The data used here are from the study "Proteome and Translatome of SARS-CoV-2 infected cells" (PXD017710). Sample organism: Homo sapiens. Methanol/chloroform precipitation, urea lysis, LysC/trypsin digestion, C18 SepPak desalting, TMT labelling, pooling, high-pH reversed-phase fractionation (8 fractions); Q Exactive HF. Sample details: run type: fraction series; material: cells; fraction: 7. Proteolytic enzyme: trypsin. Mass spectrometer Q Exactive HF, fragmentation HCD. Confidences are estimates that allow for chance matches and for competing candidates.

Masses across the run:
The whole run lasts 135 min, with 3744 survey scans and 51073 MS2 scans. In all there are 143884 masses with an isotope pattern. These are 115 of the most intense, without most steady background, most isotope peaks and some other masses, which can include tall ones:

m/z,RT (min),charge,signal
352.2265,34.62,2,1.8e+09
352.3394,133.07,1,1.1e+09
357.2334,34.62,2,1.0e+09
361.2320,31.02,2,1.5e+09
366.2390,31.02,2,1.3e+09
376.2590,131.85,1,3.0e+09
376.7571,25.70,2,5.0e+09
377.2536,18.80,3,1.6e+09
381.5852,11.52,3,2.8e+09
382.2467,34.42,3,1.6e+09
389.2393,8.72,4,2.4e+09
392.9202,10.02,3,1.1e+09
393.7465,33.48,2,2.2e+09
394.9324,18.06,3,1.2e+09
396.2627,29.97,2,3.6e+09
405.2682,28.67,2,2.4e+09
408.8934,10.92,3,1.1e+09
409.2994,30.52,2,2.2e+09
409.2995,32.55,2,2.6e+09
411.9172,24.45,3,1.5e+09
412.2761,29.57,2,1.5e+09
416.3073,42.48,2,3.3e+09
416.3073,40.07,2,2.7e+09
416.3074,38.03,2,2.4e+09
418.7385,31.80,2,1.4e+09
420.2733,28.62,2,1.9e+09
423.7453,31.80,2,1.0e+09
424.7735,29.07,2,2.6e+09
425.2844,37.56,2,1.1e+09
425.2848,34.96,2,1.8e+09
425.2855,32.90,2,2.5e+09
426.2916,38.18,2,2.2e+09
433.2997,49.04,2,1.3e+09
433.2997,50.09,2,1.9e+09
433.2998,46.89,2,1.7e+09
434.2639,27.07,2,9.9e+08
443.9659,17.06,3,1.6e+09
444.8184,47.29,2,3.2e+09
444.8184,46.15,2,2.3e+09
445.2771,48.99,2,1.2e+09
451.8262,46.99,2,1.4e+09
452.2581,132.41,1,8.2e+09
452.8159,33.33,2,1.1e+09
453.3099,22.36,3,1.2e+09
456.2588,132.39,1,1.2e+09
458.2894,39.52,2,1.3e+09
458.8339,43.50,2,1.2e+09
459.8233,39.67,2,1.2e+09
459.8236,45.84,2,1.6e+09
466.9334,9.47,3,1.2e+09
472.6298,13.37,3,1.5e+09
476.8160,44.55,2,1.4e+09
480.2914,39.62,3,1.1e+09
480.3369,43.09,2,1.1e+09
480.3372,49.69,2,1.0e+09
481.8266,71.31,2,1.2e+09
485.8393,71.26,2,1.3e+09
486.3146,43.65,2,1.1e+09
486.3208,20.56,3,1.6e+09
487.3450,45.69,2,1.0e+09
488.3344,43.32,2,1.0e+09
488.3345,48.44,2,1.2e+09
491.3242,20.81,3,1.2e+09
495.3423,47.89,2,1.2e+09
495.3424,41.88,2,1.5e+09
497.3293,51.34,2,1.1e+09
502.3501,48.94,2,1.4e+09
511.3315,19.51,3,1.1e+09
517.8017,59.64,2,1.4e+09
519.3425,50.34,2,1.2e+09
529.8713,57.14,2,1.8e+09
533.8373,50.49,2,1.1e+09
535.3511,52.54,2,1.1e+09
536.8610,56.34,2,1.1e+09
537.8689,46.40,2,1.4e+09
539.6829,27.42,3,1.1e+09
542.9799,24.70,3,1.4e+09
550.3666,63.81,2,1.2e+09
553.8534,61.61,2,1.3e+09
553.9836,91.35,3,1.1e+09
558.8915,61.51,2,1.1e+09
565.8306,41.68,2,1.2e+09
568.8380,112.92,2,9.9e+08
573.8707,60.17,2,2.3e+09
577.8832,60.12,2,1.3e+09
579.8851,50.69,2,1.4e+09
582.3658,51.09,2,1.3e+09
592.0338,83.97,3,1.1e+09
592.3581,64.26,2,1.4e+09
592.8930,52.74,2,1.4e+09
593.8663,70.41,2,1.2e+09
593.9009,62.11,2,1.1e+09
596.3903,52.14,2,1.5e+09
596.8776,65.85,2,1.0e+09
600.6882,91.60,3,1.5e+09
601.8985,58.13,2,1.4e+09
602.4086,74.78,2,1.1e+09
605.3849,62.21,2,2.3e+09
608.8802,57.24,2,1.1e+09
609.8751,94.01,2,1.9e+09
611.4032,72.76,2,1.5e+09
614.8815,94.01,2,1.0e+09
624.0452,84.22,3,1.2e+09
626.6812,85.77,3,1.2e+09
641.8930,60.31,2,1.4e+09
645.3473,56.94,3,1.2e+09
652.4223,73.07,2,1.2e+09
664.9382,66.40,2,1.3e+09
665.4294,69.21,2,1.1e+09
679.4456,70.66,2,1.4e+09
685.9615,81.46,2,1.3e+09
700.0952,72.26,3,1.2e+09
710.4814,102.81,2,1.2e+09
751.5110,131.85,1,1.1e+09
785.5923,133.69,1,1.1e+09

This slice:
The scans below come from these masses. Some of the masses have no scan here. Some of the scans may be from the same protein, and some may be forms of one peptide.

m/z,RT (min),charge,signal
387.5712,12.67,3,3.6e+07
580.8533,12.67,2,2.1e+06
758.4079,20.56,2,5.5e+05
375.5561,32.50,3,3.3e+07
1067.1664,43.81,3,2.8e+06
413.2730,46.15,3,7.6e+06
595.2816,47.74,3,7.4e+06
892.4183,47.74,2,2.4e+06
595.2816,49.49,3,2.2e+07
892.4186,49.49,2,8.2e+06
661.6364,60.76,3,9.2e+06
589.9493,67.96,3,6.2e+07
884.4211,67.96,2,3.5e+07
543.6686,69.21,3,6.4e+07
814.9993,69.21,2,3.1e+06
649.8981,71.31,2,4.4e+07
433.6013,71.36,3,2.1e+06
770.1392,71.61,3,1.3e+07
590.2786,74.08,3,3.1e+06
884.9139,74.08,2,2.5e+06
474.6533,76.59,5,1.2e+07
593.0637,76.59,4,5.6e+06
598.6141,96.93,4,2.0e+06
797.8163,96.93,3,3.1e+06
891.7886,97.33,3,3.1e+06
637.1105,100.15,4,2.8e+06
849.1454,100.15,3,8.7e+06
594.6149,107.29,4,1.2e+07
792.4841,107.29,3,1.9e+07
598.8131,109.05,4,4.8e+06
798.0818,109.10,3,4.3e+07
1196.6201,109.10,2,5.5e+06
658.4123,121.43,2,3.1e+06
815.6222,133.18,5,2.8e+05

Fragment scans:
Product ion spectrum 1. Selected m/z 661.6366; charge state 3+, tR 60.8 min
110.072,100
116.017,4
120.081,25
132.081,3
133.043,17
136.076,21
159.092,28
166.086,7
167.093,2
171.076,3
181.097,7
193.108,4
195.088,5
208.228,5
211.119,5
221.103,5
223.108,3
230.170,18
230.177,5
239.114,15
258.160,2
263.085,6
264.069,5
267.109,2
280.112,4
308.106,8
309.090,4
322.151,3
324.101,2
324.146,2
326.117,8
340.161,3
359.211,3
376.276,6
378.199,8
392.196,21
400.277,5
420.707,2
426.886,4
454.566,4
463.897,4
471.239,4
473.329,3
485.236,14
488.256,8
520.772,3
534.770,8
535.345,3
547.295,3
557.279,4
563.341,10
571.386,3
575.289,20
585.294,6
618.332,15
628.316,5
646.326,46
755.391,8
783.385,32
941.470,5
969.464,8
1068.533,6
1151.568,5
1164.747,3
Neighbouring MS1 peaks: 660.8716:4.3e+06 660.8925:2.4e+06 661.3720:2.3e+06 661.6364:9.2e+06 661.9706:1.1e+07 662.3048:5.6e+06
Top candidate: [+229.1629]-EESAHWVTHTSYC[+57.0215]F (99%)
From: Replication termination factor 2 (RTF2, Q9BY42)
Fragment matches: 110.072 [immonium H]; 120.081 [immonium F]; 133.043 [immonium C(cam)]; 136.076 [immonium Y]; 159.092 [immonium W]; 166.086 [y1]; 211.119 [int TH-CO]; 221.103 [int TH-H2O]; 230.170 [cleaved tag]; 239.114 [int TH]; 308.106 [y2-H2O]; 322.151 [int THT-H2O]; 324.101 [int YC[+57.0215]]; 324.146 [int HW]; 326.117 [y2]; 340.161 [int THT]; 359.211 [b1]; 392.196 [b5++]; 485.236 [b6++]; 488.256 [b2]; 534.770 [b7++]; 547.295 [a3]; 557.279 [b3-H2O]; 575.289 [b3]; 585.294 [b8++]; 618.332 [a4]; 628.316 [b4-H2O]; 646.326 [b4]; 755.391 [a5]; 783.385 [b5]; 941.470 [a6]; 969.464 [b6]; 1068.533 [b7]; 1151.568 [b8-H2O]

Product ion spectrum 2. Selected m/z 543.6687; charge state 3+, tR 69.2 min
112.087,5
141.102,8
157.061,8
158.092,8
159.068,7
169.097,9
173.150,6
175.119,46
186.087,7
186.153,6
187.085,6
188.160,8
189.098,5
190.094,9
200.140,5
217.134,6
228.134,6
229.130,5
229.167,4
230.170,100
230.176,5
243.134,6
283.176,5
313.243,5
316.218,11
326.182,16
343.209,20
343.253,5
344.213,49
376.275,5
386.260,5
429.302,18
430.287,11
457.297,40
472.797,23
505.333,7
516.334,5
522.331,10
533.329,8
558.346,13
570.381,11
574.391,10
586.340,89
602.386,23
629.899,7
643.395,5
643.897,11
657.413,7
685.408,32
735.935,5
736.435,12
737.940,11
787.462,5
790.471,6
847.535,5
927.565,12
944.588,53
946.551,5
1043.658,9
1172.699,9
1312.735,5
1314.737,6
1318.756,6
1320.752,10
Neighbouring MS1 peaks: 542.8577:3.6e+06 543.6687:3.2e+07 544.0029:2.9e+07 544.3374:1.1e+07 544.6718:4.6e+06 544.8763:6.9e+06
Top candidate: [+229.1629]-NIEVPFK[+229.1629]PAR (99%)
From: Cytoplasmic aconitate hydratase (ACO1, P21399)
Fragment matches: 112.087 [immonium R-NH3]; 141.102 [int PA-CO]; 158.092 [y1-NH3]; 169.097 [int PA]; 175.119 [y1]; 229.130 [y2-NH3]; 230.170 [cleaved tag]; 243.134 [int IE]; 316.218 [a1]; 326.182 [y3-NH3]; 343.209 [y3]; 344.213 [b1]; 429.302 [a2]; 457.297 [b2]; 472.797 [y6++]; 505.333 [int FK[+229.1629]]; 522.331 [y7++]; 558.346 [a3]; 586.340 [b3]; 602.386 [int PFK[+229.1629]]; 643.395 [y9++]; 643.897 [b7++]; 657.413 [a4]; 685.408 [b4]; 847.535 [y5]; 927.565 [y6-NH3]; 944.588 [y6]; 1043.658 [y7]; 1172.699 [y8]

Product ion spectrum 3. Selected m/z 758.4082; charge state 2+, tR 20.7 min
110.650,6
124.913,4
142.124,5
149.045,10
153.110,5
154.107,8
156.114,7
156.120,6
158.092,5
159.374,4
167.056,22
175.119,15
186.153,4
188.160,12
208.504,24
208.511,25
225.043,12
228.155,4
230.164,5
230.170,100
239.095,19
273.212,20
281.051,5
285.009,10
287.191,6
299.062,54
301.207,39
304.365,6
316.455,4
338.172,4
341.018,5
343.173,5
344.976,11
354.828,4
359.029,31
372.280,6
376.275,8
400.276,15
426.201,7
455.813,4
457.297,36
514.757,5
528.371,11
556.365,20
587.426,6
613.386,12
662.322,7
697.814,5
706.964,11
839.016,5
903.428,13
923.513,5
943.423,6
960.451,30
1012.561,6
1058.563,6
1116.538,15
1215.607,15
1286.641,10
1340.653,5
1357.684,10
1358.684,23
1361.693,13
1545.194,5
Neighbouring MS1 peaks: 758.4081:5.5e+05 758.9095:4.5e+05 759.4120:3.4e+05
Top candidate: [+229.1629]-AVGVGPGSSAGSNAR (99%)
From: Tight junction protein ZO-3 (TJP3, O95049)
Fragment matches: 158.092 [y1-NH3]; 175.119 [y1]; 230.170 [cleaved tag]; 273.212 [a1]; 301.207 [b1]; 343.173 [y3-NH3]; 372.280 [a2]; 400.276 [b2]; 457.297 [b3]; 528.371 [a4]; 556.365 [b4]; 613.386 [b5]; 662.322 [y7]; 903.428 [y10]; 923.513 [b9-H2O]; 943.423 [y11-NH3]; 960.451 [y11]; 1012.561 [b10]; 1116.538 [y13]; 1215.607 [y14]

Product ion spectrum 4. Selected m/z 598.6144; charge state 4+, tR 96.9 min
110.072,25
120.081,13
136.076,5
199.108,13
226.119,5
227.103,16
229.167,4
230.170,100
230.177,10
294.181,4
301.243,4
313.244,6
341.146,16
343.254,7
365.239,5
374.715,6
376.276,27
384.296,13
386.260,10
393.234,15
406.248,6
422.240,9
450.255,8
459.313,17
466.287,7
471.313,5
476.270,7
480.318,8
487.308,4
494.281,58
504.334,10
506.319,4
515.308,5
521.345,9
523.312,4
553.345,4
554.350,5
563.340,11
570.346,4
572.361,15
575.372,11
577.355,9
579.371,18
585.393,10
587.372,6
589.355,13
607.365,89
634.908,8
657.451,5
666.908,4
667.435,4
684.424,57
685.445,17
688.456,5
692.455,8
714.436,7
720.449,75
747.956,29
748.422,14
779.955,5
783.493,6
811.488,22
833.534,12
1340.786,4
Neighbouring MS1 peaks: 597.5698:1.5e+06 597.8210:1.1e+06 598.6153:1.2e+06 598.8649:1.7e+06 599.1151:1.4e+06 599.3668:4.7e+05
Top candidate: [+229.1629]-YTIIIPENLK[+229.1629]PQM[+15.9949]K[+229.1629] (99%)
From: Cytoplasmic aconitate hydratase (ACO1, P21399)
Fragment matches: 136.076 [immonium Y]; 230.170 [cleaved tag]; 341.146 [int PEN]; 365.239 [a1]; 374.715 [y4++]; 376.276 [y1]; 393.234 [b1]; 459.313 [y2-CH4SO]; 466.287 [a2]; 476.270 [b2-H2O]; 494.281 [b2]; 521.345 [y5-CH4SO++]; 523.312 [y2]; 553.345 [y5++]; 579.371 [a3]; 585.393 [int NLK[+229.1629]]; 587.372 [y3-CH4SO]; 589.355 [b3-H2O]; 607.365 [b3]; 634.908 [y7-CH4SO++]; 666.908 [y7++]; 684.424 [y4-CH4SO]; 692.455 [a4]; 714.436 [int ENLK[+229.1629]]; 720.449 [b4]; 747.956 [y9-CH4SO++]; 748.422 [y4]; 779.955 [y9++]; 811.488 [int PENLK[+229.1629]]; 833.534 [b5]

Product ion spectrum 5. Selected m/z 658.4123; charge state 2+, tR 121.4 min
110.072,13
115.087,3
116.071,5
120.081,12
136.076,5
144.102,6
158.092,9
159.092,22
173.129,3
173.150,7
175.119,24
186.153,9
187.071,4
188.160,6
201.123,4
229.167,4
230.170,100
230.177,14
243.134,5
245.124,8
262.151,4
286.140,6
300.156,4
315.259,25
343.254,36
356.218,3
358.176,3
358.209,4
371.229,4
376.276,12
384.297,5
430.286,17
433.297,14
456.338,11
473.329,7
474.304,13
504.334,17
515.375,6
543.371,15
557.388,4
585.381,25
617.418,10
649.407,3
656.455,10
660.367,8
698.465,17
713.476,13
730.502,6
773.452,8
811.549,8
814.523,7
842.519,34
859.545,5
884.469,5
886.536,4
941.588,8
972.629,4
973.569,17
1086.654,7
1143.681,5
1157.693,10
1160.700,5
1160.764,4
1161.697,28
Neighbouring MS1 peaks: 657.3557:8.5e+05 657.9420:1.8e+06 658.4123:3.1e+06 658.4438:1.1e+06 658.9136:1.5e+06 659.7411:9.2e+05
Top candidate: [+229.1629]-LSIIGEVLSR (99%)
From: Mitofusin-1 (MFN1, Q8IWA4)
Fragment matches: 158.092 [y1-NH3]; 175.119 [y1]; 230.170 [cleaved tag]; 245.124 [y2-NH3]; 262.151 [y2]; 286.140 [int GEV]; 300.156 [int IGE]; 315.259 [a1]; 343.254 [b1]; 358.209 [y3-NH3]; 371.229 [int SIIG]; 430.286 [b2]; 474.304 [y4]; 515.375 [a3]; 543.371 [b3]; 649.407 [precursor-H2O++]; 656.455 [b4]; 660.367 [y6]; 713.476 [b5]; 773.452 [y7]; 814.523 [a6]; 842.519 [b6]; 886.536 [y8]; 941.588 [b7]; 973.569 [y9]

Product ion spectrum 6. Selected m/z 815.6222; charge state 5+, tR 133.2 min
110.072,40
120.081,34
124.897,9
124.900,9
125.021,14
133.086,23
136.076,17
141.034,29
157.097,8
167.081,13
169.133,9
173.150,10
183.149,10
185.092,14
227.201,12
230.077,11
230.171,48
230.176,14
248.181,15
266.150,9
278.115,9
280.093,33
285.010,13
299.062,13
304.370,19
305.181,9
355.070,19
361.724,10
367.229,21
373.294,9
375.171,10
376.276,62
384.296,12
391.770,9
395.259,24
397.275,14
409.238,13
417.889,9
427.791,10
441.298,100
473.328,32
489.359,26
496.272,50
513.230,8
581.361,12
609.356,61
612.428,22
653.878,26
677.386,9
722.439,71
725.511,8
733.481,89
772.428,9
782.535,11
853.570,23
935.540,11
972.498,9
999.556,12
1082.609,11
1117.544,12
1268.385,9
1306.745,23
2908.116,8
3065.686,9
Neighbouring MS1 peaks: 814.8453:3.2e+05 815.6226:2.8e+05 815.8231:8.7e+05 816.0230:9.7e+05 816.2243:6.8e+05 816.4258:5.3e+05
Top candidate: [+229.1629]-HELLPSVNDITAVGPAHFYATNDHYFSDPFLK[+229.1629] (90%)
From: Serum paraoxonase/arylesterase 2 (PON2, Q15165)
Fragment matches: 110.072 [immonium H]; 120.081 [immonium F]; 136.076 [immonium Y]; 230.171 [cleaved tag]; 305.181 [b3++]; 361.724 [b4++]; 367.229 [b1]; 376.276 [y1]; 489.359 [y2]; 496.272 [b2]; 513.230 [int PSVND]; 581.361 [a3]; 609.356 [b3]; 722.439 [b4]; 733.481 [y4]; 935.540 [y6]; 1082.609 [y7]

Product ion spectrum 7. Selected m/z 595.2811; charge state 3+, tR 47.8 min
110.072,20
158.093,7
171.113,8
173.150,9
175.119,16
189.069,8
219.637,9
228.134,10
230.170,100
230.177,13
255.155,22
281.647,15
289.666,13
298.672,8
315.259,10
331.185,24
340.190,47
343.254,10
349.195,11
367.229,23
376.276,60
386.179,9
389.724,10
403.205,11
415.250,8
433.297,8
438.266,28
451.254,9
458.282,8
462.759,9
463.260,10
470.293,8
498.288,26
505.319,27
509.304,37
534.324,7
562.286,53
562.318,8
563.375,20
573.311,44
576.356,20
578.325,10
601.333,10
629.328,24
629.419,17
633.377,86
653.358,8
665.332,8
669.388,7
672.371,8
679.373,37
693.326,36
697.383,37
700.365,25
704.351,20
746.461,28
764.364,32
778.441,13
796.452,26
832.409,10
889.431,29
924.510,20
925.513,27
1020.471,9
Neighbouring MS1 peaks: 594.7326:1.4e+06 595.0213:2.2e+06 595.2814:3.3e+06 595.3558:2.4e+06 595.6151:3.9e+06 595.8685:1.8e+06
Top candidate: [+229.1629]-M[+15.9949]GQMAMGGAMGINNR (99%)
From: Non-POU domain-containing octamer-binding protein (NONO, Q15233)
Fragment matches: 158.093 [y1-NH3]; 175.119 [y1]; 230.170 [cleaved tag]; 386.179 [y3-NH3]; 403.205 [y3]; 498.288 [b3-CH4SO]; 562.286 [b3]; 573.311 [y5]; 629.328 [b4-CH4SO]; 665.332 [a4]; 693.326 [b4]; 700.365 [b5-CH4SO]; 704.351 [y6]; 764.364 [b5]; 832.409 [y8]; 889.431 [y9]; 1020.471 [y10]
Probable second peptide in the scan: [+229.1629]-HAASTVQILGAEK[+229.1629] (3+), giving 376.276 [y1]; 438.266 [b2]; 505.319 [y2]; 509.304 [b3]; 576.356 [y3]; 633.377 [y4]; 697.383 [b5]; 746.461 [y5]; 796.452 [b6]; 924.510 [b7]

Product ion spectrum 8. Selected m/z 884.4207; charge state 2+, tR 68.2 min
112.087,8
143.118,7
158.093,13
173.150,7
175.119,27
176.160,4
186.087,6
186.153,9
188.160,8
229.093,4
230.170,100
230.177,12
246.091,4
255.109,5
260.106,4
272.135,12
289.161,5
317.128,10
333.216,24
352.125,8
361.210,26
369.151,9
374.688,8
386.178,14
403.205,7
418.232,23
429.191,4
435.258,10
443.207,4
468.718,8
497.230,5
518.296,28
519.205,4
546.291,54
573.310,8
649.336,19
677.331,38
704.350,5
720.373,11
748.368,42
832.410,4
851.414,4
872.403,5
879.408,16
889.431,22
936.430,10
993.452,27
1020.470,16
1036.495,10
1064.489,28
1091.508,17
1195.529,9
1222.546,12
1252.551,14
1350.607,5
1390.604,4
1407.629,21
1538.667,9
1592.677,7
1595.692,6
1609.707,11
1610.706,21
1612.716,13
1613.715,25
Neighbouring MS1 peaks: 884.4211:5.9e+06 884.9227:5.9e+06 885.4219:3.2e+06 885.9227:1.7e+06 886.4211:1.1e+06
Compared with scan 7, this peptide measures about 15.99 Da lighter. Recurring here: that scan's y1, y3, y5, y6, y8, y9 and y10. Shifted by that mass: that scan's b3 to 546.291, b4 to 677.331, b5 to 748.368.
Top candidate: [+229.1629]-MGQMAMGGAMGINNR (99%)
From: Non-POU domain-containing octamer-binding protein (NONO, Q15233)
Fragment matches: 112.087 [immonium R-NH3]; 158.093 [y1-NH3]; 175.119 [y1]; 186.087 [int GQ]; 229.093 [int NN]; 230.170 [cleaved tag]; 246.091 [int MGG]; 260.106 [int QM]; 272.135 [y2-NH3]; 289.161 [y2]; 317.128 [int GQM]; 333.216 [a1]; 361.210 [b1]; 386.178 [y3-NH3]; 403.205 [y3]; 418.232 [b2]; 518.296 [a3]; 546.291 [b3]; 573.310 [y5]; 649.336 [a4]; 677.331 [b4]; 704.350 [y6]; 720.373 [a5]; 748.368 [b5]; 832.410 [y8]; 851.414 [a6]; 872.403 [y9-NH3]; 879.408 [b6]; 889.431 [y9]; 936.430 [b7]; 993.452 [b8]; 1020.470 [y10]; 1036.495 [a9]; 1064.489 [b9]; 1091.508 [y11]; 1195.529 [b10]; 1222.546 [y12]; 1252.551 [b11]; 1350.607 [y13]; 1390.604 [y14-NH3]; 1407.629 [y14]

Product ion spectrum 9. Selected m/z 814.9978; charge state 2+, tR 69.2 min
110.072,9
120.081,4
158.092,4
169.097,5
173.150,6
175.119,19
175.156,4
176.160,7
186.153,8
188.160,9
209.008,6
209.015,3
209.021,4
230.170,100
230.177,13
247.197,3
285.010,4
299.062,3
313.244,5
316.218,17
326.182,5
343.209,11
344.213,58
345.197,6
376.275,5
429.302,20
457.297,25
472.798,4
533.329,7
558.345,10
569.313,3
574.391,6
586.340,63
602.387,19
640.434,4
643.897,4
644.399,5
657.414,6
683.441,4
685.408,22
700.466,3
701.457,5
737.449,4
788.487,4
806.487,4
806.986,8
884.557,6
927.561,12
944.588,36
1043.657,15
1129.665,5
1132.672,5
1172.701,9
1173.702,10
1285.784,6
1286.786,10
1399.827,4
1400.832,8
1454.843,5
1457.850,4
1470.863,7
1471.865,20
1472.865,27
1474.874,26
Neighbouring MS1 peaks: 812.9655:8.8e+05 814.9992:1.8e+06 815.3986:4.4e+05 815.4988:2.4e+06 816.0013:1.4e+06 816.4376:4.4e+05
The same neutral mass as scan 2, at another charge and at about the same time. The peaks in common include that scan's b4, b7++, y1, y3, y6, y6++, y7 and y8.
Top candidate: [+229.1629]-NIEVPFK[+229.1629]PAR (99%)
From: Cytoplasmic aconitate hydratase (ACO1, P21399)
Fragment matches: 120.081 [immonium F]; 158.092 [y1-NH3]; 169.097 [int PA]; 175.119 [y1]; 230.170 [cleaved tag]; 316.218 [a1]; 326.182 [y3-NH3]; 343.209 [y3]; 344.213 [b1]; 429.302 [a2]; 457.297 [b2]; 472.798 [y6++]; 558.345 [a3]; 569.313 [b3-NH3]; 586.340 [b3]; 602.387 [int PFK[+229.1629]]; 643.897 [b7++]; 644.399 [b7++ isotope]; 657.414 [a4]; 683.441 [y4-NH3]; 685.408 [b4]; 700.466 [y4]; 701.457 [int VPFK[+229.1629]]; 806.487 [precursor-NH3++]; 806.986 [precursor-NH3++ isotope]; 927.561 [y6-NH3]; 944.588 [y6]; 1043.657 [y7]; 1172.701 [y8]; 1173.702 [y8 isotope]; 1285.784 [y9]; 1286.786 [b7]

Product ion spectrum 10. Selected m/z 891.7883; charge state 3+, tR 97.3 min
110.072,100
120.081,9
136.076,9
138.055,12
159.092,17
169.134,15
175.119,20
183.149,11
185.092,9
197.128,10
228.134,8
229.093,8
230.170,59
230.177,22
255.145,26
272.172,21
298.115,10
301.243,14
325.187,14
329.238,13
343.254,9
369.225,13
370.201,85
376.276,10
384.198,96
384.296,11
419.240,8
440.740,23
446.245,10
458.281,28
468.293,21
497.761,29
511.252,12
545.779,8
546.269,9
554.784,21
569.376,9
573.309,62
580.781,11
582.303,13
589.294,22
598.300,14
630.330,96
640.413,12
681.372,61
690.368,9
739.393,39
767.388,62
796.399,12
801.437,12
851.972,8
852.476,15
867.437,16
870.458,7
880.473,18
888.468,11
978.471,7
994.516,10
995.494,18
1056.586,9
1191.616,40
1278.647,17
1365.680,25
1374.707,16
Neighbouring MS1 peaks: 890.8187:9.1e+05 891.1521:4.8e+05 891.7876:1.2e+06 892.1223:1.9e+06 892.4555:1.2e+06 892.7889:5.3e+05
Top candidate: [+229.1629]-LDDGHLNNSLSSPVQADVYFPR (99%)
From: Galectin-related protein (LGALSL, Q3ZCW2)
Fragment matches: 110.072 [immonium H]; 120.081 [immonium F]; 136.076 [immonium Y]; 169.134 [int PV-CO]; 175.119 [y1]; 185.092 [int SP]; 197.128 [int PV]; 228.134 [int LN]; 229.093 [int NN]; 230.170 [cleaved tag]; 255.145 [y2-NH3]; 272.172 [y2]; 325.187 [int PVQ]; 343.254 [b1]; 384.198 [b5++]; 419.240 [y3]; 440.740 [b6++]; 458.281 [b2]; 497.761 [b7++]; 511.252 [int PVQAD]; 545.779 [b8-H2O++]; 546.269 [b8-NH3++]; 554.784 [b8++]; 573.309 [b3]; 582.303 [y4]; 589.294 [b9-H2O++]; 598.300 [b9++]; 630.330 [b4]; 681.372 [y5]; 739.393 [a5]; 767.388 [b5]; 796.399 [y6]; 852.476 [a6]; 867.437 [y7]; 880.473 [b6]; 978.471 [y8-NH3]; 994.516 [b7]; 995.494 [y8]; 1191.616 [y10]; 1278.647 [y11]; 1365.680 [y12]

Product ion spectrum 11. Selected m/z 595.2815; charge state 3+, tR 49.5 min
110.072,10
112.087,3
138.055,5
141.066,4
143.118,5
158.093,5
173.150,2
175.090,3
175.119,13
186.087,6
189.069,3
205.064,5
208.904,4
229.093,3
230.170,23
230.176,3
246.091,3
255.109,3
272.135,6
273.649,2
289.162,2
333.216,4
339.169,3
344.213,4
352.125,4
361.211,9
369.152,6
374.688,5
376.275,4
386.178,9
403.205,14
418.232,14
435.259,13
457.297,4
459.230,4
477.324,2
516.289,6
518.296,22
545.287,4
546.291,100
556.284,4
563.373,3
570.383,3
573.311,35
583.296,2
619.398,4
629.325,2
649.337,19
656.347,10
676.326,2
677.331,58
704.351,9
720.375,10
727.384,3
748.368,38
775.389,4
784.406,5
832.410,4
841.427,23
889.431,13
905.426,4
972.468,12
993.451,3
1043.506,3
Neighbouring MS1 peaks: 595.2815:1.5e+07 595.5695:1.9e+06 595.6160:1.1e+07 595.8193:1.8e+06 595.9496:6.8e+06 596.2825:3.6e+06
Same precursor as scan 7, but 2 min later. A modification may sit on another residue here, which would move the fragments between the two sites. Shared peaks include that scan's y1, y3, y5, y6, y8 and y9.
Top candidate: [+229.1629]-MGQMAM[+15.9949]GGAMGINNR (99%)
From: Non-POU domain-containing octamer-binding protein (NONO, Q15233)
Fragment matches: 112.087 [immonium R-NH3]; 158.093 [y1-NH3]; 175.119 [y1]; 186.087 [int GQ]; 189.069 [int MG]; 205.064 [int M[+15.9949]G]; 229.093 [int NN]; 230.170 [cleaved tag]; 272.135 [y2-NH3]; 289.162 [y2]; 333.216 [a1]; 361.211 [b1]; 386.178 [y3-NH3]; 403.205 [y3]; 418.232 [b2]; 516.289 [y4]; 518.296 [a3]; 546.291 [b3]; 556.284 [y5-NH3]; 573.311 [y5]; 649.337 [a4]; 677.331 [b4]; 704.351 [y6]; 720.375 [a5]; 748.368 [b5]; 775.389 [y7]; 832.410 [y8]; 889.431 [y9]; 972.468 [y10-CH4SO]; 1043.506 [y11-CH4SO]

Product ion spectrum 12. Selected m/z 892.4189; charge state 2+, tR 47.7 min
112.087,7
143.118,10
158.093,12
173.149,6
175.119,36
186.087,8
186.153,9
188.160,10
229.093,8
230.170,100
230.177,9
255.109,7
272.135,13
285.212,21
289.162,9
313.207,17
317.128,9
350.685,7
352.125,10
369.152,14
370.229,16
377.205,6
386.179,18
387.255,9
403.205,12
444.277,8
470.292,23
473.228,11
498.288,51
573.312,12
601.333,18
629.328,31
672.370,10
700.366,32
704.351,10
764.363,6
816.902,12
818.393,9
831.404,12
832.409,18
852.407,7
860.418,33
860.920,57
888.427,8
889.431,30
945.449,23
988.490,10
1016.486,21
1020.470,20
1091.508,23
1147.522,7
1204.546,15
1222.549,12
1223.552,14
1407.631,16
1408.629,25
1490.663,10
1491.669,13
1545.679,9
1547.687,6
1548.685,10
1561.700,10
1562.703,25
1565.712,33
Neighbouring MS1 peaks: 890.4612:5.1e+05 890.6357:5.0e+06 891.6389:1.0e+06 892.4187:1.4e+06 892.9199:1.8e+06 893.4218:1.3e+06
Same neutral mass as scan 11, at another charge, but 2 min earlier. A modification may sit on another residue here, which would move the fragments between the two sites. Shared peaks include that scan's y1, y2, y3, y5, y6, y8 and y9.
Top candidate: [+229.1629]-M[+15.9949]GQMAMGGAMGINNR (99%)
From: Non-POU domain-containing octamer-binding protein (NONO, Q15233)
Fragment matches: 112.087 [immonium R-NH3]; 158.093 [y1-NH3]; 175.119 [y1]; 186.087 [int GGA]; 230.170 [cleaved tag]; 272.135 [y2-NH3]; 289.162 [y2]; 317.128 [int GQM]; 370.229 [b2-CH4SO]; 377.205 [b1]; 386.179 [y3-NH3]; 403.205 [y3]; 498.288 [b3-CH4SO]; 573.312 [y5]; 629.328 [b4-CH4SO]; 700.366 [b5-CH4SO]; 704.351 [y6]; 764.363 [b5]; 831.404 [b6-CH4SO]; 832.409 [y8]; 860.418 [precursor-CH4SO++]; 860.920 [precursor-CH4SO++ isotope]; 888.427 [b7-CH4SO]; 889.431 [y9]; 945.449 [b8-CH4SO]; 1016.486 [b9-CH4SO]; 1020.470 [y10]; 1091.508 [y11]; 1147.522 [b10-CH4SO]; 1204.546 [b11-CH4SO]; 1222.549 [y12]; 1223.552 [y12 isotope]; 1407.631 [y14]; 1408.629 [y14 isotope]

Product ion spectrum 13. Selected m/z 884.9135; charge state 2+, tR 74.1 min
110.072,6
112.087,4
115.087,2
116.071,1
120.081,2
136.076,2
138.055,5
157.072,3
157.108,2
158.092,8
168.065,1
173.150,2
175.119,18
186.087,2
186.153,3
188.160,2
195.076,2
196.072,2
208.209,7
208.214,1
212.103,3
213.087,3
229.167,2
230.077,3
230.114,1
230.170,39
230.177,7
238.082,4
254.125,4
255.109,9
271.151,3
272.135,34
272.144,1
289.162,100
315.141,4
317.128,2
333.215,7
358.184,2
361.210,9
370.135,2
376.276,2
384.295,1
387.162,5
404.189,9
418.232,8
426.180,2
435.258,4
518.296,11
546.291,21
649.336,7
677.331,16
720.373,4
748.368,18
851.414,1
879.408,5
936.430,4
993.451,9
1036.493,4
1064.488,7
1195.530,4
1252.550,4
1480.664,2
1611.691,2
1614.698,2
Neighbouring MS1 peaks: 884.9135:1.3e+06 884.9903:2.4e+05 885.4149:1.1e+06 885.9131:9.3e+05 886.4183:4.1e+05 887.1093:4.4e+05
Compared with scan 8, this peptide measures about 0.99 Da heavier. The peaks in common include that scan's b6, b7, b8, b9, b10, b11, y1 and y2. Moved by the same mass: that scan's y3 to 404.189.
Top candidate: [+229.1629]-MGQMAMGGAMGIN[+0.9840]NR (99%)
From: Non-POU domain-containing octamer-binding protein (NONO, Q15233)
Fragment matches: 112.087 [immonium R-NH3]; 157.108 [y1-H2O]; 158.092 [y1-NH3]; 175.119 [y1]; 186.087 [int GQ]; 230.077 [int N[+0.9840]N]; 230.170 [cleaved tag]; 271.151 [y2-H2O]; 272.135 [y2-NH3]; 289.162 [y2]; 317.128 [int GQM]; 333.215 [a1]; 361.210 [b1]; 387.162 [y3-NH3]; 404.189 [y3]; 418.232 [b2]; 518.296 [a3]; 546.291 [b3]; 649.336 [a4]; 677.331 [b4]; 720.373 [a5]; 748.368 [b5]; 851.414 [a6]; 879.408 [b6]; 936.430 [b7]; 993.451 [b8]; 1036.493 [a9]; 1064.488 [b9]; 1195.530 [b10]; 1252.550 [b11]; 1480.664 [b13]

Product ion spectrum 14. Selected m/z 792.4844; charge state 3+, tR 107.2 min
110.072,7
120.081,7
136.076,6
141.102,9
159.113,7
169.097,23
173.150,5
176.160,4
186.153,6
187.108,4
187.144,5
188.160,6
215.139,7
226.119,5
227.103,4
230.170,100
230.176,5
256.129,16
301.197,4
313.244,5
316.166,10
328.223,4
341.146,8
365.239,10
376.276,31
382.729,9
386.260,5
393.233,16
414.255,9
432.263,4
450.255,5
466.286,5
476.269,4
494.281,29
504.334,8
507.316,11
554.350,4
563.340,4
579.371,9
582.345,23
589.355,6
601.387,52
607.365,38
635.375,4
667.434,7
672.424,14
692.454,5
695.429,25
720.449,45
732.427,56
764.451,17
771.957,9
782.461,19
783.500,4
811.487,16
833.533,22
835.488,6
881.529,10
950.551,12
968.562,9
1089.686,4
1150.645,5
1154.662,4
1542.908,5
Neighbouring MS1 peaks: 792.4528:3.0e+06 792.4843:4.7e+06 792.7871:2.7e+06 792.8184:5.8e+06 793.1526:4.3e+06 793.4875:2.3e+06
Against scan 4, this peptide measures about 16.00 Da lighter. Shared peaks include scan 4's b1, b2, b3, b4, b5 and y1. Moved by the same mass, divided by the ion's charge: that scan's y2 to 507.316, y4 to 732.427, y9++ to 771.957.
Top candidate: [+229.1629]-YTIIIPENLK[+229.1629]PQMK[+229.1629] (99%)
From: Cytoplasmic aconitate hydratase (ACO1, P21399)
Fragment matches: 136.076 [immonium Y]; 230.170 [cleaved tag]; 328.223 [int TII]; 341.146 [int PEN]; 365.239 [a1]; 376.276 [y1]; 393.233 [b1]; 466.286 [a2]; 476.269 [b2-H2O]; 494.281 [b2]; 507.316 [y2]; 579.371 [a3]; 589.355 [b3-H2O]; 607.365 [b3]; 635.375 [y3]; 692.454 [a4]; 720.449 [b4]; 732.427 [y4]; 771.957 [y9++]; 811.487 [int PENLK[+229.1629]]; 833.533 [b5]; 1089.686 [y5]; 1542.908 [y9]

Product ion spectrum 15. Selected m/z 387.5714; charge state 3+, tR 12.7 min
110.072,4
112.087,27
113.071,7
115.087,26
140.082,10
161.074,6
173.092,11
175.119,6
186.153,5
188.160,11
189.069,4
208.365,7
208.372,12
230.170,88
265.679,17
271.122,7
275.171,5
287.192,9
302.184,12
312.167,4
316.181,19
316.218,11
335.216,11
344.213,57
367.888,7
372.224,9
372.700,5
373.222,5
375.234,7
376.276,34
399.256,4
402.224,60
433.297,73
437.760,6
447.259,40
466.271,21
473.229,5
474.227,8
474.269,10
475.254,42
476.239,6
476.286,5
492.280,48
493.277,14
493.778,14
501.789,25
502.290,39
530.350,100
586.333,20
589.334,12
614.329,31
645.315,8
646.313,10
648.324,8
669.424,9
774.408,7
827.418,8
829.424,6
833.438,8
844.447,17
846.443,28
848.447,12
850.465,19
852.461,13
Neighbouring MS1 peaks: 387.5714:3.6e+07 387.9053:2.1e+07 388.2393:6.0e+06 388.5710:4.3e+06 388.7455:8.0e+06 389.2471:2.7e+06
Top candidate: [+229.1629]-GGMRPGK[+229.1629] (99%)
From: Galectin-related protein (LGALSL, Q3ZCW2)
Fragment matches: 112.087 [immonium R-NH3]; 230.170 [cleaved tag]; 265.679 [y3++]; 287.192 [b1]; 316.181 [b4++]; 316.218 [a2]; 335.216 [y4-NH3++]; 344.213 [b2]; 376.276 [y1]; 433.297 [y2]; 437.760 [y6++]; 447.259 [a3]; 475.254 [b3]; 530.350 [y3]; 614.329 [b4-NH3]; 669.424 [y4-NH3]

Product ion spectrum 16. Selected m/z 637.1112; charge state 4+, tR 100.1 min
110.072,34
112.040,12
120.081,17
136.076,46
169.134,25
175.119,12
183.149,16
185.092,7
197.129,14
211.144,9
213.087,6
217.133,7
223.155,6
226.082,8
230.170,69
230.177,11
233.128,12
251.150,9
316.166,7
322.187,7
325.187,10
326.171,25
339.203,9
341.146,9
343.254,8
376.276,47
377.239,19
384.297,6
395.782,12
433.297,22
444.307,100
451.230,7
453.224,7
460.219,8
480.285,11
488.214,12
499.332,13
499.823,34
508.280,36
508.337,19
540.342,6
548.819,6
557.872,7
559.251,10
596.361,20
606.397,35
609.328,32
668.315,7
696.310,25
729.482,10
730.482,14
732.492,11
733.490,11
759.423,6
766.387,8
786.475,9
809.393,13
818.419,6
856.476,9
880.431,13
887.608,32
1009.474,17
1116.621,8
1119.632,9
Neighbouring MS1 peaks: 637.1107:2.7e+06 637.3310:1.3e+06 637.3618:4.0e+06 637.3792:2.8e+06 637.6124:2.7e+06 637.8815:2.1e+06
Top candidate: [+42.0106]-SNPFAHLAEPLDPVQPGK[+229.1629]K[+229.1629] (99%)
From: Cytoplasmic aconitate hydratase (ACO1, P21399)
Fragment matches: 110.072 [immonium H]; 120.081 [immonium F]; 169.134 [int PV-CO]; 183.149 [int PL-CO]; 185.092 [int DP-CO]; 197.129 [int PV]; 211.144 [int PL]; 213.087 [int DP]; 223.155 [int HL-CO]; 226.082 [b2-H2O]; 230.170 [cleaved tag]; 251.150 [int HL]; 316.166 [int PFA]; 322.187 [int AHL]; 325.187 [int PVQ]; 326.171 [int PLD]; 341.146 [b3]; 376.276 [y1]; 395.782 [y3++]; 444.307 [y4++]; 451.230 [int HLAE]; 453.224 [int PFAH]; 460.219 [a4]; 488.214 [b4]; 499.823 [y5-NH3++]; 508.337 [y5++]; 557.872 [y6++]; 559.251 [b5]; 606.397 [y7++]; 668.315 [a6]; 696.310 [b6]; 809.393 [b7]; 880.431 [b8]; 887.608 [y4]; 1009.474 [b9]

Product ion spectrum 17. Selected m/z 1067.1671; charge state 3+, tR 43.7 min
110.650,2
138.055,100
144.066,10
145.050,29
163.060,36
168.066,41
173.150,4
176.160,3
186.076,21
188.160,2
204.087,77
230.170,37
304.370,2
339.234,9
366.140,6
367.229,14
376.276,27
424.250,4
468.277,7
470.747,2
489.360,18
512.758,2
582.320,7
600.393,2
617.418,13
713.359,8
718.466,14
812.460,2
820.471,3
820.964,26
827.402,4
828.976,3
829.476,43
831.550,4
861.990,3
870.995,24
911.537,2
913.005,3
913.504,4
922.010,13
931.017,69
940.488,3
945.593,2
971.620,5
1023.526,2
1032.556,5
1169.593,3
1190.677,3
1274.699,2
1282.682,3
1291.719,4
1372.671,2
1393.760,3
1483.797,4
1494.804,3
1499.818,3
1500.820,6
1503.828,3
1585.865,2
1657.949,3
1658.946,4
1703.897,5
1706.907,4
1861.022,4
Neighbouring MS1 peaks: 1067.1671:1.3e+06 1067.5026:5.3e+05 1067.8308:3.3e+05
Top candidate: [+229.1629]-HTNMN[+1540.5285]LTQLK[+229.1629] with an M+1 precursor (90%)
From: Serum paraoxonase/arylesterase 2 (PON2, Q15165)
Fragment matches: 138.055 [HexNAc fragment oxonium]; 144.066 [HexNAc fragment oxonium]; 168.066 [HexNAc-2H2O oxonium]; 186.076 [HexNAc-H2O oxonium]; 204.087 [HexNAc oxonium]; 230.170 [cleaved tag]; 339.234 [a1]; 366.140 [HexHexNAc oxonium]; 367.229 [b1]; 376.276 [y1]; 468.277 [b2]; 470.747 [b6++]; 489.360 [y2]; 512.758 [b7-NH3++]; 582.320 [b3]; 600.393 [y3-NH3]; 617.418 [y3]; 713.359 [b4]; 718.466 [y4]; 827.402 [b5]; 829.476 [Y0++]; 831.550 [y5]; 931.017 [Y1++]; 940.488 [b6]; 945.593 [y6]; 1023.526 [b7-H2O]; 1032.556 [Y2++]; 1169.593 [b8]; 1190.677 [y8]; 1274.699 [y9-NH3]; 1282.682 [b9]; 1291.719 [y9]; 1657.949 [Y0]; 1658.946 [Y0 isotope]; 1861.022 [Y1]

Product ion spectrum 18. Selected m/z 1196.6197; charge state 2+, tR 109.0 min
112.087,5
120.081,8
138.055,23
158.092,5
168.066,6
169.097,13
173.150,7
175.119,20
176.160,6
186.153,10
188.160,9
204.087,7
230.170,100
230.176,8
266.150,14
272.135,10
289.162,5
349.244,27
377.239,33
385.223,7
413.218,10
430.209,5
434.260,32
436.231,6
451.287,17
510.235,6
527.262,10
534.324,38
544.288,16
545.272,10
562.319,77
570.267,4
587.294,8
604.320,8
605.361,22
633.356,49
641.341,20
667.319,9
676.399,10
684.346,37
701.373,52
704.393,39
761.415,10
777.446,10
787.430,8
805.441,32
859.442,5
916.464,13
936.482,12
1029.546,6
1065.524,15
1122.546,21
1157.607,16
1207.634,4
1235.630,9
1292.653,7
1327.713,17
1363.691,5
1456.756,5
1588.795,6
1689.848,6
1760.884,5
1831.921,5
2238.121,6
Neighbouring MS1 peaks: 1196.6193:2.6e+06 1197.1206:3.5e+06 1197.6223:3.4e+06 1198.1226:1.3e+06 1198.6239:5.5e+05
Top candidate: [+229.1629]-FGQAATMEGIGAIGGTPPAFNR (99%)
From: Non-POU domain-containing octamer-binding protein (NONO, Q15233)
Fragment matches: 112.087 [immonium R-NH3]; 120.081 [immonium F]; 158.092 [y1-NH3]; 169.097 [int PA]; 175.119 [y1]; 230.170 [cleaved tag]; 266.150 [int PPA]; 272.135 [y2-NH3]; 289.162 [y2]; 349.244 [a1]; 377.239 [b1]; 413.218 [int PPAF]; 430.209 [int PAFN]; 434.260 [b2]; 436.231 [y3]; 527.262 [int PPAFN]; 534.324 [a3]; 562.319 [b3]; 587.294 [y5-NH3]; 604.320 [y5]; 605.361 [a4]; 633.356 [b4]; 676.399 [a5]; 684.346 [y6-NH3]; 701.373 [y6]; 704.393 [b5]; 777.446 [a6]; 787.430 [b6-H2O]; 805.441 [b6]; 859.442 [y8]; 916.464 [y9]; 936.482 [b7]; 1029.546 [y10]; 1065.524 [b8]; 1122.546 [b9]; 1157.607 [y12]; 1207.634 [a10]; 1235.630 [b10]; 1292.653 [b11]; 1327.713 [y14]; 1363.691 [b12]; 1456.756 [y15]

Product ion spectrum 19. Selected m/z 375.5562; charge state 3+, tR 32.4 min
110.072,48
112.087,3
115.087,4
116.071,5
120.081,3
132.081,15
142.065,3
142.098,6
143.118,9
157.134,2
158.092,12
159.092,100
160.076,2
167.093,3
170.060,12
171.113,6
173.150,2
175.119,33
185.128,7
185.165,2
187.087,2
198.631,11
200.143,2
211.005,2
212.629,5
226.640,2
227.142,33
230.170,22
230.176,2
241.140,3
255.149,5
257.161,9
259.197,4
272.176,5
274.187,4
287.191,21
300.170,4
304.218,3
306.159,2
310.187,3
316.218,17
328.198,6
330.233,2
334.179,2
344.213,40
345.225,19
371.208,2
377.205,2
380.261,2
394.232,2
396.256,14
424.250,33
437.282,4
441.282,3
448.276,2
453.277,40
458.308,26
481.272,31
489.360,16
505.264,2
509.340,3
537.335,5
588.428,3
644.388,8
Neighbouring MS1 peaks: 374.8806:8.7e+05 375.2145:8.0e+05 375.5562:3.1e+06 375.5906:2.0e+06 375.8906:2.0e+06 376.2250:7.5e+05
Top candidate: [+229.1629]-GGHWLAVR (99%)
From: Tight junction protein ZO-3 (TJP3, O95049)
Fragment matches: 110.072 [immonium H]; 112.087 [immonium R-NH3]; 143.118 [int AV-CO]; 157.134 [int LA-CO]; 158.092 [y1-NH3]; 159.092 [immonium W]; 171.113 [int AV]; 175.119 [y1]; 185.128 [int LA]; 230.170 [cleaved tag]; 241.140 [b3++]; 257.161 [y2-NH3]; 259.197 [a1]; 272.176 [int WL-CO]; 274.187 [y2]; 287.191 [b1]; 300.170 [int WL]; 316.218 [a2]; 328.198 [y3-NH3]; 334.179 [b4++]; 344.213 [b2]; 345.225 [y3]; 371.208 [int WLA]; 441.282 [y4-NH3]; 453.277 [a3]; 458.308 [y4]; 481.272 [b3]; 644.388 [y5]

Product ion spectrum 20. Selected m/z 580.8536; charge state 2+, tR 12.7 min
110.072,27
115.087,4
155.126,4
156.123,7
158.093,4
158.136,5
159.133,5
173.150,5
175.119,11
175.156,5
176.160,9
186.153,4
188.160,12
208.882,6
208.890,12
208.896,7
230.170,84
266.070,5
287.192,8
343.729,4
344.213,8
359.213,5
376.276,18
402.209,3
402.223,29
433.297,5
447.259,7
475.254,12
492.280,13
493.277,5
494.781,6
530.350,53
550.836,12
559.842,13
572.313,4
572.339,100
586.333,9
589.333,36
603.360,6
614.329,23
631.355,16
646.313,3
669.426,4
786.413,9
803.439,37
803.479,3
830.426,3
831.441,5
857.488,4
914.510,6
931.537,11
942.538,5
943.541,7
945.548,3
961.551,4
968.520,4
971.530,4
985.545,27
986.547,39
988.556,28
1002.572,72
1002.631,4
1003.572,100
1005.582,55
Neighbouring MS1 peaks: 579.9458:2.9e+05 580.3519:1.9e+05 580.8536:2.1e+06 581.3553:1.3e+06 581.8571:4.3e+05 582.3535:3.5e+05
Same neutral mass as scan 15, in a different charge state and at about the same time. Recurring here: scan 15's b1, b2, b3, y1, y2 and y3.
Top candidate: [+229.1629]-GGMRPGK[+229.1629] (98%)
From: Galectin-related protein (LGALSL, Q3ZCW2)
Fragment matches: 230.170 [cleaved tag]; 287.192 [b1]; 343.729 [y4++]; 344.213 [b2]; 376.276 [y1]; 433.297 [y2]; 447.259 [a3]; 475.254 [b3]; 530.350 [y3]; 572.339 [precursor-NH3++]; 603.360 [a4]; 614.329 [b4-NH3]; 631.355 [b4]; 669.426 [y4-NH3]; 857.488 [y6-NH3]

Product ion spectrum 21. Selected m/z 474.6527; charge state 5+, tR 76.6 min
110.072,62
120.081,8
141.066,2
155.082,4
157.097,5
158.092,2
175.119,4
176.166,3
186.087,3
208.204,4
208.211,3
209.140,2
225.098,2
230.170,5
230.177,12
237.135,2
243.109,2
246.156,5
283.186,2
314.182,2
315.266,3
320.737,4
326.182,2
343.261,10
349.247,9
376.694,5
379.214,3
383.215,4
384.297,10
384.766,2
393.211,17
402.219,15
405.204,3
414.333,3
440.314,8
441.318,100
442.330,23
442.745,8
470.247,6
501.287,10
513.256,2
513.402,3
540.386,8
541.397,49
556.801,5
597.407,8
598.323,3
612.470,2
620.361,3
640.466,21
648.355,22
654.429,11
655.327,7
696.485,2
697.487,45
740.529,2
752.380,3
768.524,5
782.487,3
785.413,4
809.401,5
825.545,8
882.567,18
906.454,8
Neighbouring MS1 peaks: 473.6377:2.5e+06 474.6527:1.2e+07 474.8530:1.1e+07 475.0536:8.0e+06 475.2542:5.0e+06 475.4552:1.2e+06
Top candidate: [+229.1629]-GDVFHVLDTLHPGPGQSHAR (99%)
From: Tight junction protein ZO-3 (TJP3, O95049)
Fragment matches: 110.072 [immonium H]; 120.081 [immonium F]; 158.092 [y1-NH3]; 175.119 [y1]; 230.170 [cleaved tag]; 246.156 [y2]; 376.694 [y7++]; 383.215 [y3]; 393.211 [b5++]; 402.219 [b2]; 405.204 [y8++]; 442.745 [b6++]; 470.247 [y4]; 501.287 [b3]; 513.256 [y10-H2O++]; 556.801 [b8++]; 598.323 [b9-H2O++]; 620.361 [a4]; 648.355 [b4]; 655.327 [y6]; 752.380 [y7]; 785.413 [b5]; 809.401 [y8]; 906.454 [y9]

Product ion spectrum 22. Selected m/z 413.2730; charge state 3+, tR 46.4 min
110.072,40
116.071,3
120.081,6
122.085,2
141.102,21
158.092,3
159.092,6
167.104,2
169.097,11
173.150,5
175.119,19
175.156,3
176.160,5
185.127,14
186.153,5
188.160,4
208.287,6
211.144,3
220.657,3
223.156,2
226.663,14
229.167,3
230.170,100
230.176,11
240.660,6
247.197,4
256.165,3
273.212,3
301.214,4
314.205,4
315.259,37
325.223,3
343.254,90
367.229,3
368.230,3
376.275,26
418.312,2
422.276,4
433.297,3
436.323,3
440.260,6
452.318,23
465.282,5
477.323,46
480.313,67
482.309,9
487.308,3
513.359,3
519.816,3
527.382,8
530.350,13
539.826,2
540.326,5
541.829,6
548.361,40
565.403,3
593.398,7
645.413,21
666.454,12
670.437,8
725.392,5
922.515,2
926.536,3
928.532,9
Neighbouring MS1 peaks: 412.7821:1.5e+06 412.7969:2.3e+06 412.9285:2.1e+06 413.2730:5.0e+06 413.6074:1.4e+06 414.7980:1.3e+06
Top candidate: [+229.1629]-IHLPATK[+229.1629] (99%)
From: Tight junction protein ZO-3 (TJP3, O95049)
Fragment matches: 110.072 [immonium H]; 141.102 [int PA-CO]; 169.097 [int PA]; 211.144 [int LP]; 230.170 [cleaved tag]; 240.660 [b2++]; 314.205 [y4-H2O++]; 315.259 [a1]; 343.254 [b1]; 376.275 [y1]; 452.318 [a2]; 477.323 [y2]; 480.313 [b2]; 530.350 [y3-H2O]; 548.361 [y3]; 565.403 [a3]; 593.398 [b3]; 645.413 [y4]

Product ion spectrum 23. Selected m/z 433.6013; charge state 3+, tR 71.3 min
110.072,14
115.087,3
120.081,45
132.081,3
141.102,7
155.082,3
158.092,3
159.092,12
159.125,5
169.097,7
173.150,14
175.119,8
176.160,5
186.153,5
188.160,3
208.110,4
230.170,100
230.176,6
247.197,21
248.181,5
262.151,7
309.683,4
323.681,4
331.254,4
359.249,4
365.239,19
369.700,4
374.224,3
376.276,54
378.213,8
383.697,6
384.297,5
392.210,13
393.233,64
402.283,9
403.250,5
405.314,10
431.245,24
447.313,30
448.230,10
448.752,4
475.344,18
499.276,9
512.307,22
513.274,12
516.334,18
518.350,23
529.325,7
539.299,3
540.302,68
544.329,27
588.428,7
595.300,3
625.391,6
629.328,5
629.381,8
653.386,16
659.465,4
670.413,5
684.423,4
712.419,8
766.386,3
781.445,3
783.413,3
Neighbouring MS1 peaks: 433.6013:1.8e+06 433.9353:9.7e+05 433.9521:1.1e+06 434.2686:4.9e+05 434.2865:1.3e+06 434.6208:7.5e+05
Top candidate: [+229.1629]-YFLQAAK[+229.1629] (99%)
From: Xaa-Pro aminopeptidase 1 (XPNPEP1, Q9NQW7)
Fragment matches: 120.081 [immonium F]; 230.170 [cleaved tag]; 359.249 [y1-NH3]; 365.239 [a1]; 376.276 [y1]; 393.233 [b1]; 447.313 [y2]; 512.307 [a2]; 518.350 [y3]; 540.302 [b2]; 625.391 [a3]; 629.381 [y4-NH3]; 653.386 [b3]; 781.445 [b4]

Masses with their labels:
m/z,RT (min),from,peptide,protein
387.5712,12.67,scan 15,[+229.1629]-GGMRPGK[+229.1629],LGALSL
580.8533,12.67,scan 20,[+229.1629]-GGMRPGK[+229.1629],LGALSL
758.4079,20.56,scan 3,[+229.1629]-AVGVGPGSSAGSNAR,TJP3
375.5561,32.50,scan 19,[+229.1629]-GGHWLAVR,TJP3
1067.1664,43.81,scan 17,[+229.1629]-HTNMN[+1540.5285]LTQLK[+229.1629] with an M+1 precursor,PON2
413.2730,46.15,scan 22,[+229.1629]-IHLPATK[+229.1629],TJP3
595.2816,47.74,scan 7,[+229.1629]-M[+15.9949]GQMAMGGAMGINNR,NONO
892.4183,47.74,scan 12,[+229.1629]-M[+15.9949]GQMAMGGAMGINNR,NONO
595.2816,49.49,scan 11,[+229.1629]-MGQMAM[+15.9949]GGAMGINNR,NONO
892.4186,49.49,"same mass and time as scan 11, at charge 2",[+229.1629]-MGQMAM[+15.9949]GGAMGINNR,NONO
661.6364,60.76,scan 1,[+229.1629]-EESAHWVTHTSYC[+57.0215]F,RTF2
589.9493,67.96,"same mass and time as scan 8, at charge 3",[+229.1629]-MGQMAMGGAMGINNR,NONO
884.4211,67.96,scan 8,[+229.1629]-MGQMAMGGAMGINNR,NONO
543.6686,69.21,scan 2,[+229.1629]-NIEVPFK[+229.1629]PAR,ACO1
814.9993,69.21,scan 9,[+229.1629]-NIEVPFK[+229.1629]PAR,ACO1
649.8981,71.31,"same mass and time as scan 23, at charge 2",[+229.1629]-YFLQAAK[+229.1629],XPNPEP1
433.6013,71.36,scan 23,[+229.1629]-YFLQAAK[+229.1629],XPNPEP1
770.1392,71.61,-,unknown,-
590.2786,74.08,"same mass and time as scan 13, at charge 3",[+229.1629]-MGQMAMGGAMGIN[+0.9840]NR,NONO
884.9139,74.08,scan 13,[+229.1629]-MGQMAMGGAMGIN[+0.9840]NR,NONO
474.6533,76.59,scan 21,[+229.1629]-GDVFHVLDTLHPGPGQSHAR,TJP3
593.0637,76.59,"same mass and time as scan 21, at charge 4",[+229.1629]-GDVFHVLDTLHPGPGQSHAR,TJP3
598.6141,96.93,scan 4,[+229.1629]-YTIIIPENLK[+229.1629]PQM[+15.9949]K[+229.1629],ACO1
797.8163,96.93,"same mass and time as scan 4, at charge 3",[+229.1629]-YTIIIPENLK[+229.1629]PQM[+15.9949]K[+229.1629],ACO1
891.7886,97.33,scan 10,[+229.1629]-LDDGHLNNSLSSPVQADVYFPR,LGALSL
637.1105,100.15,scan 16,[+42.0106]-SNPFAHLAEPLDPVQPGK[+229.1629]K[+229.1629],ACO1
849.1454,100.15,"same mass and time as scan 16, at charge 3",[+42.0106]-SNPFAHLAEPLDPVQPGK[+229.1629]K[+229.1629],ACO1
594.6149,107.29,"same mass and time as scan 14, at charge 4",[+229.1629]-YTIIIPENLK[+229.1629]PQMK[+229.1629],ACO1
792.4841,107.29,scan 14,[+229.1629]-YTIIIPENLK[+229.1629]PQMK[+229.1629],ACO1
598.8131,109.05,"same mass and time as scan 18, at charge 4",[+229.1629]-FGQAATMEGIGAIGGTPPAFNR,NONO
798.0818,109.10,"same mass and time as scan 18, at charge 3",[+229.1629]-FGQAATMEGIGAIGGTPPAFNR,NONO
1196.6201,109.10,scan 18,[+229.1629]-FGQAATMEGIGAIGGTPPAFNR,NONO
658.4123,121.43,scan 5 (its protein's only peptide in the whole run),[+229.1629]-LSIIGEVLSR,MFN1 (rests on one peptide)
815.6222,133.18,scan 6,[+229.1629]-HELLPSVNDITAVGPAHFYATNDHYFSDPFLK[+229.1629],PON2

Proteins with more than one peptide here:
- Scans 2, 4, 9, 14 and 16: 3 peptides of Cytoplasmic aconitate hydratase (ACO1, P21399). These scans cover residues 2-20, 73-82 and 835-848 of its 889 residues.
- Scans 3, 19, 21 and 22: 4 peptides of Tight junction protein ZO-3 (TJP3, O95049). These scans cover residues 95-101, 499-526 and 557-571 of its 919 residues.
- Scans 6 and 17: 2 peptides of Serum paraoxonase/arylesterase 2 (PON2, Q15165). These scans cover residues 160-191 and 250-259 of its 354 residues.
- Scans 7, 8, 11, 12, 13 and 18: 2 peptides of Non-POU domain-containing octamer-binding protein (NONO, Q15233). These scans cover residues 384-398 and 435-456 of its 471 residues.
- Scans 10, 15 and 20: 2 peptides of Galectin-related protein (LGALSL, Q3ZCW2). These scans cover residues 14-35 and 46-52 of its 172 residues.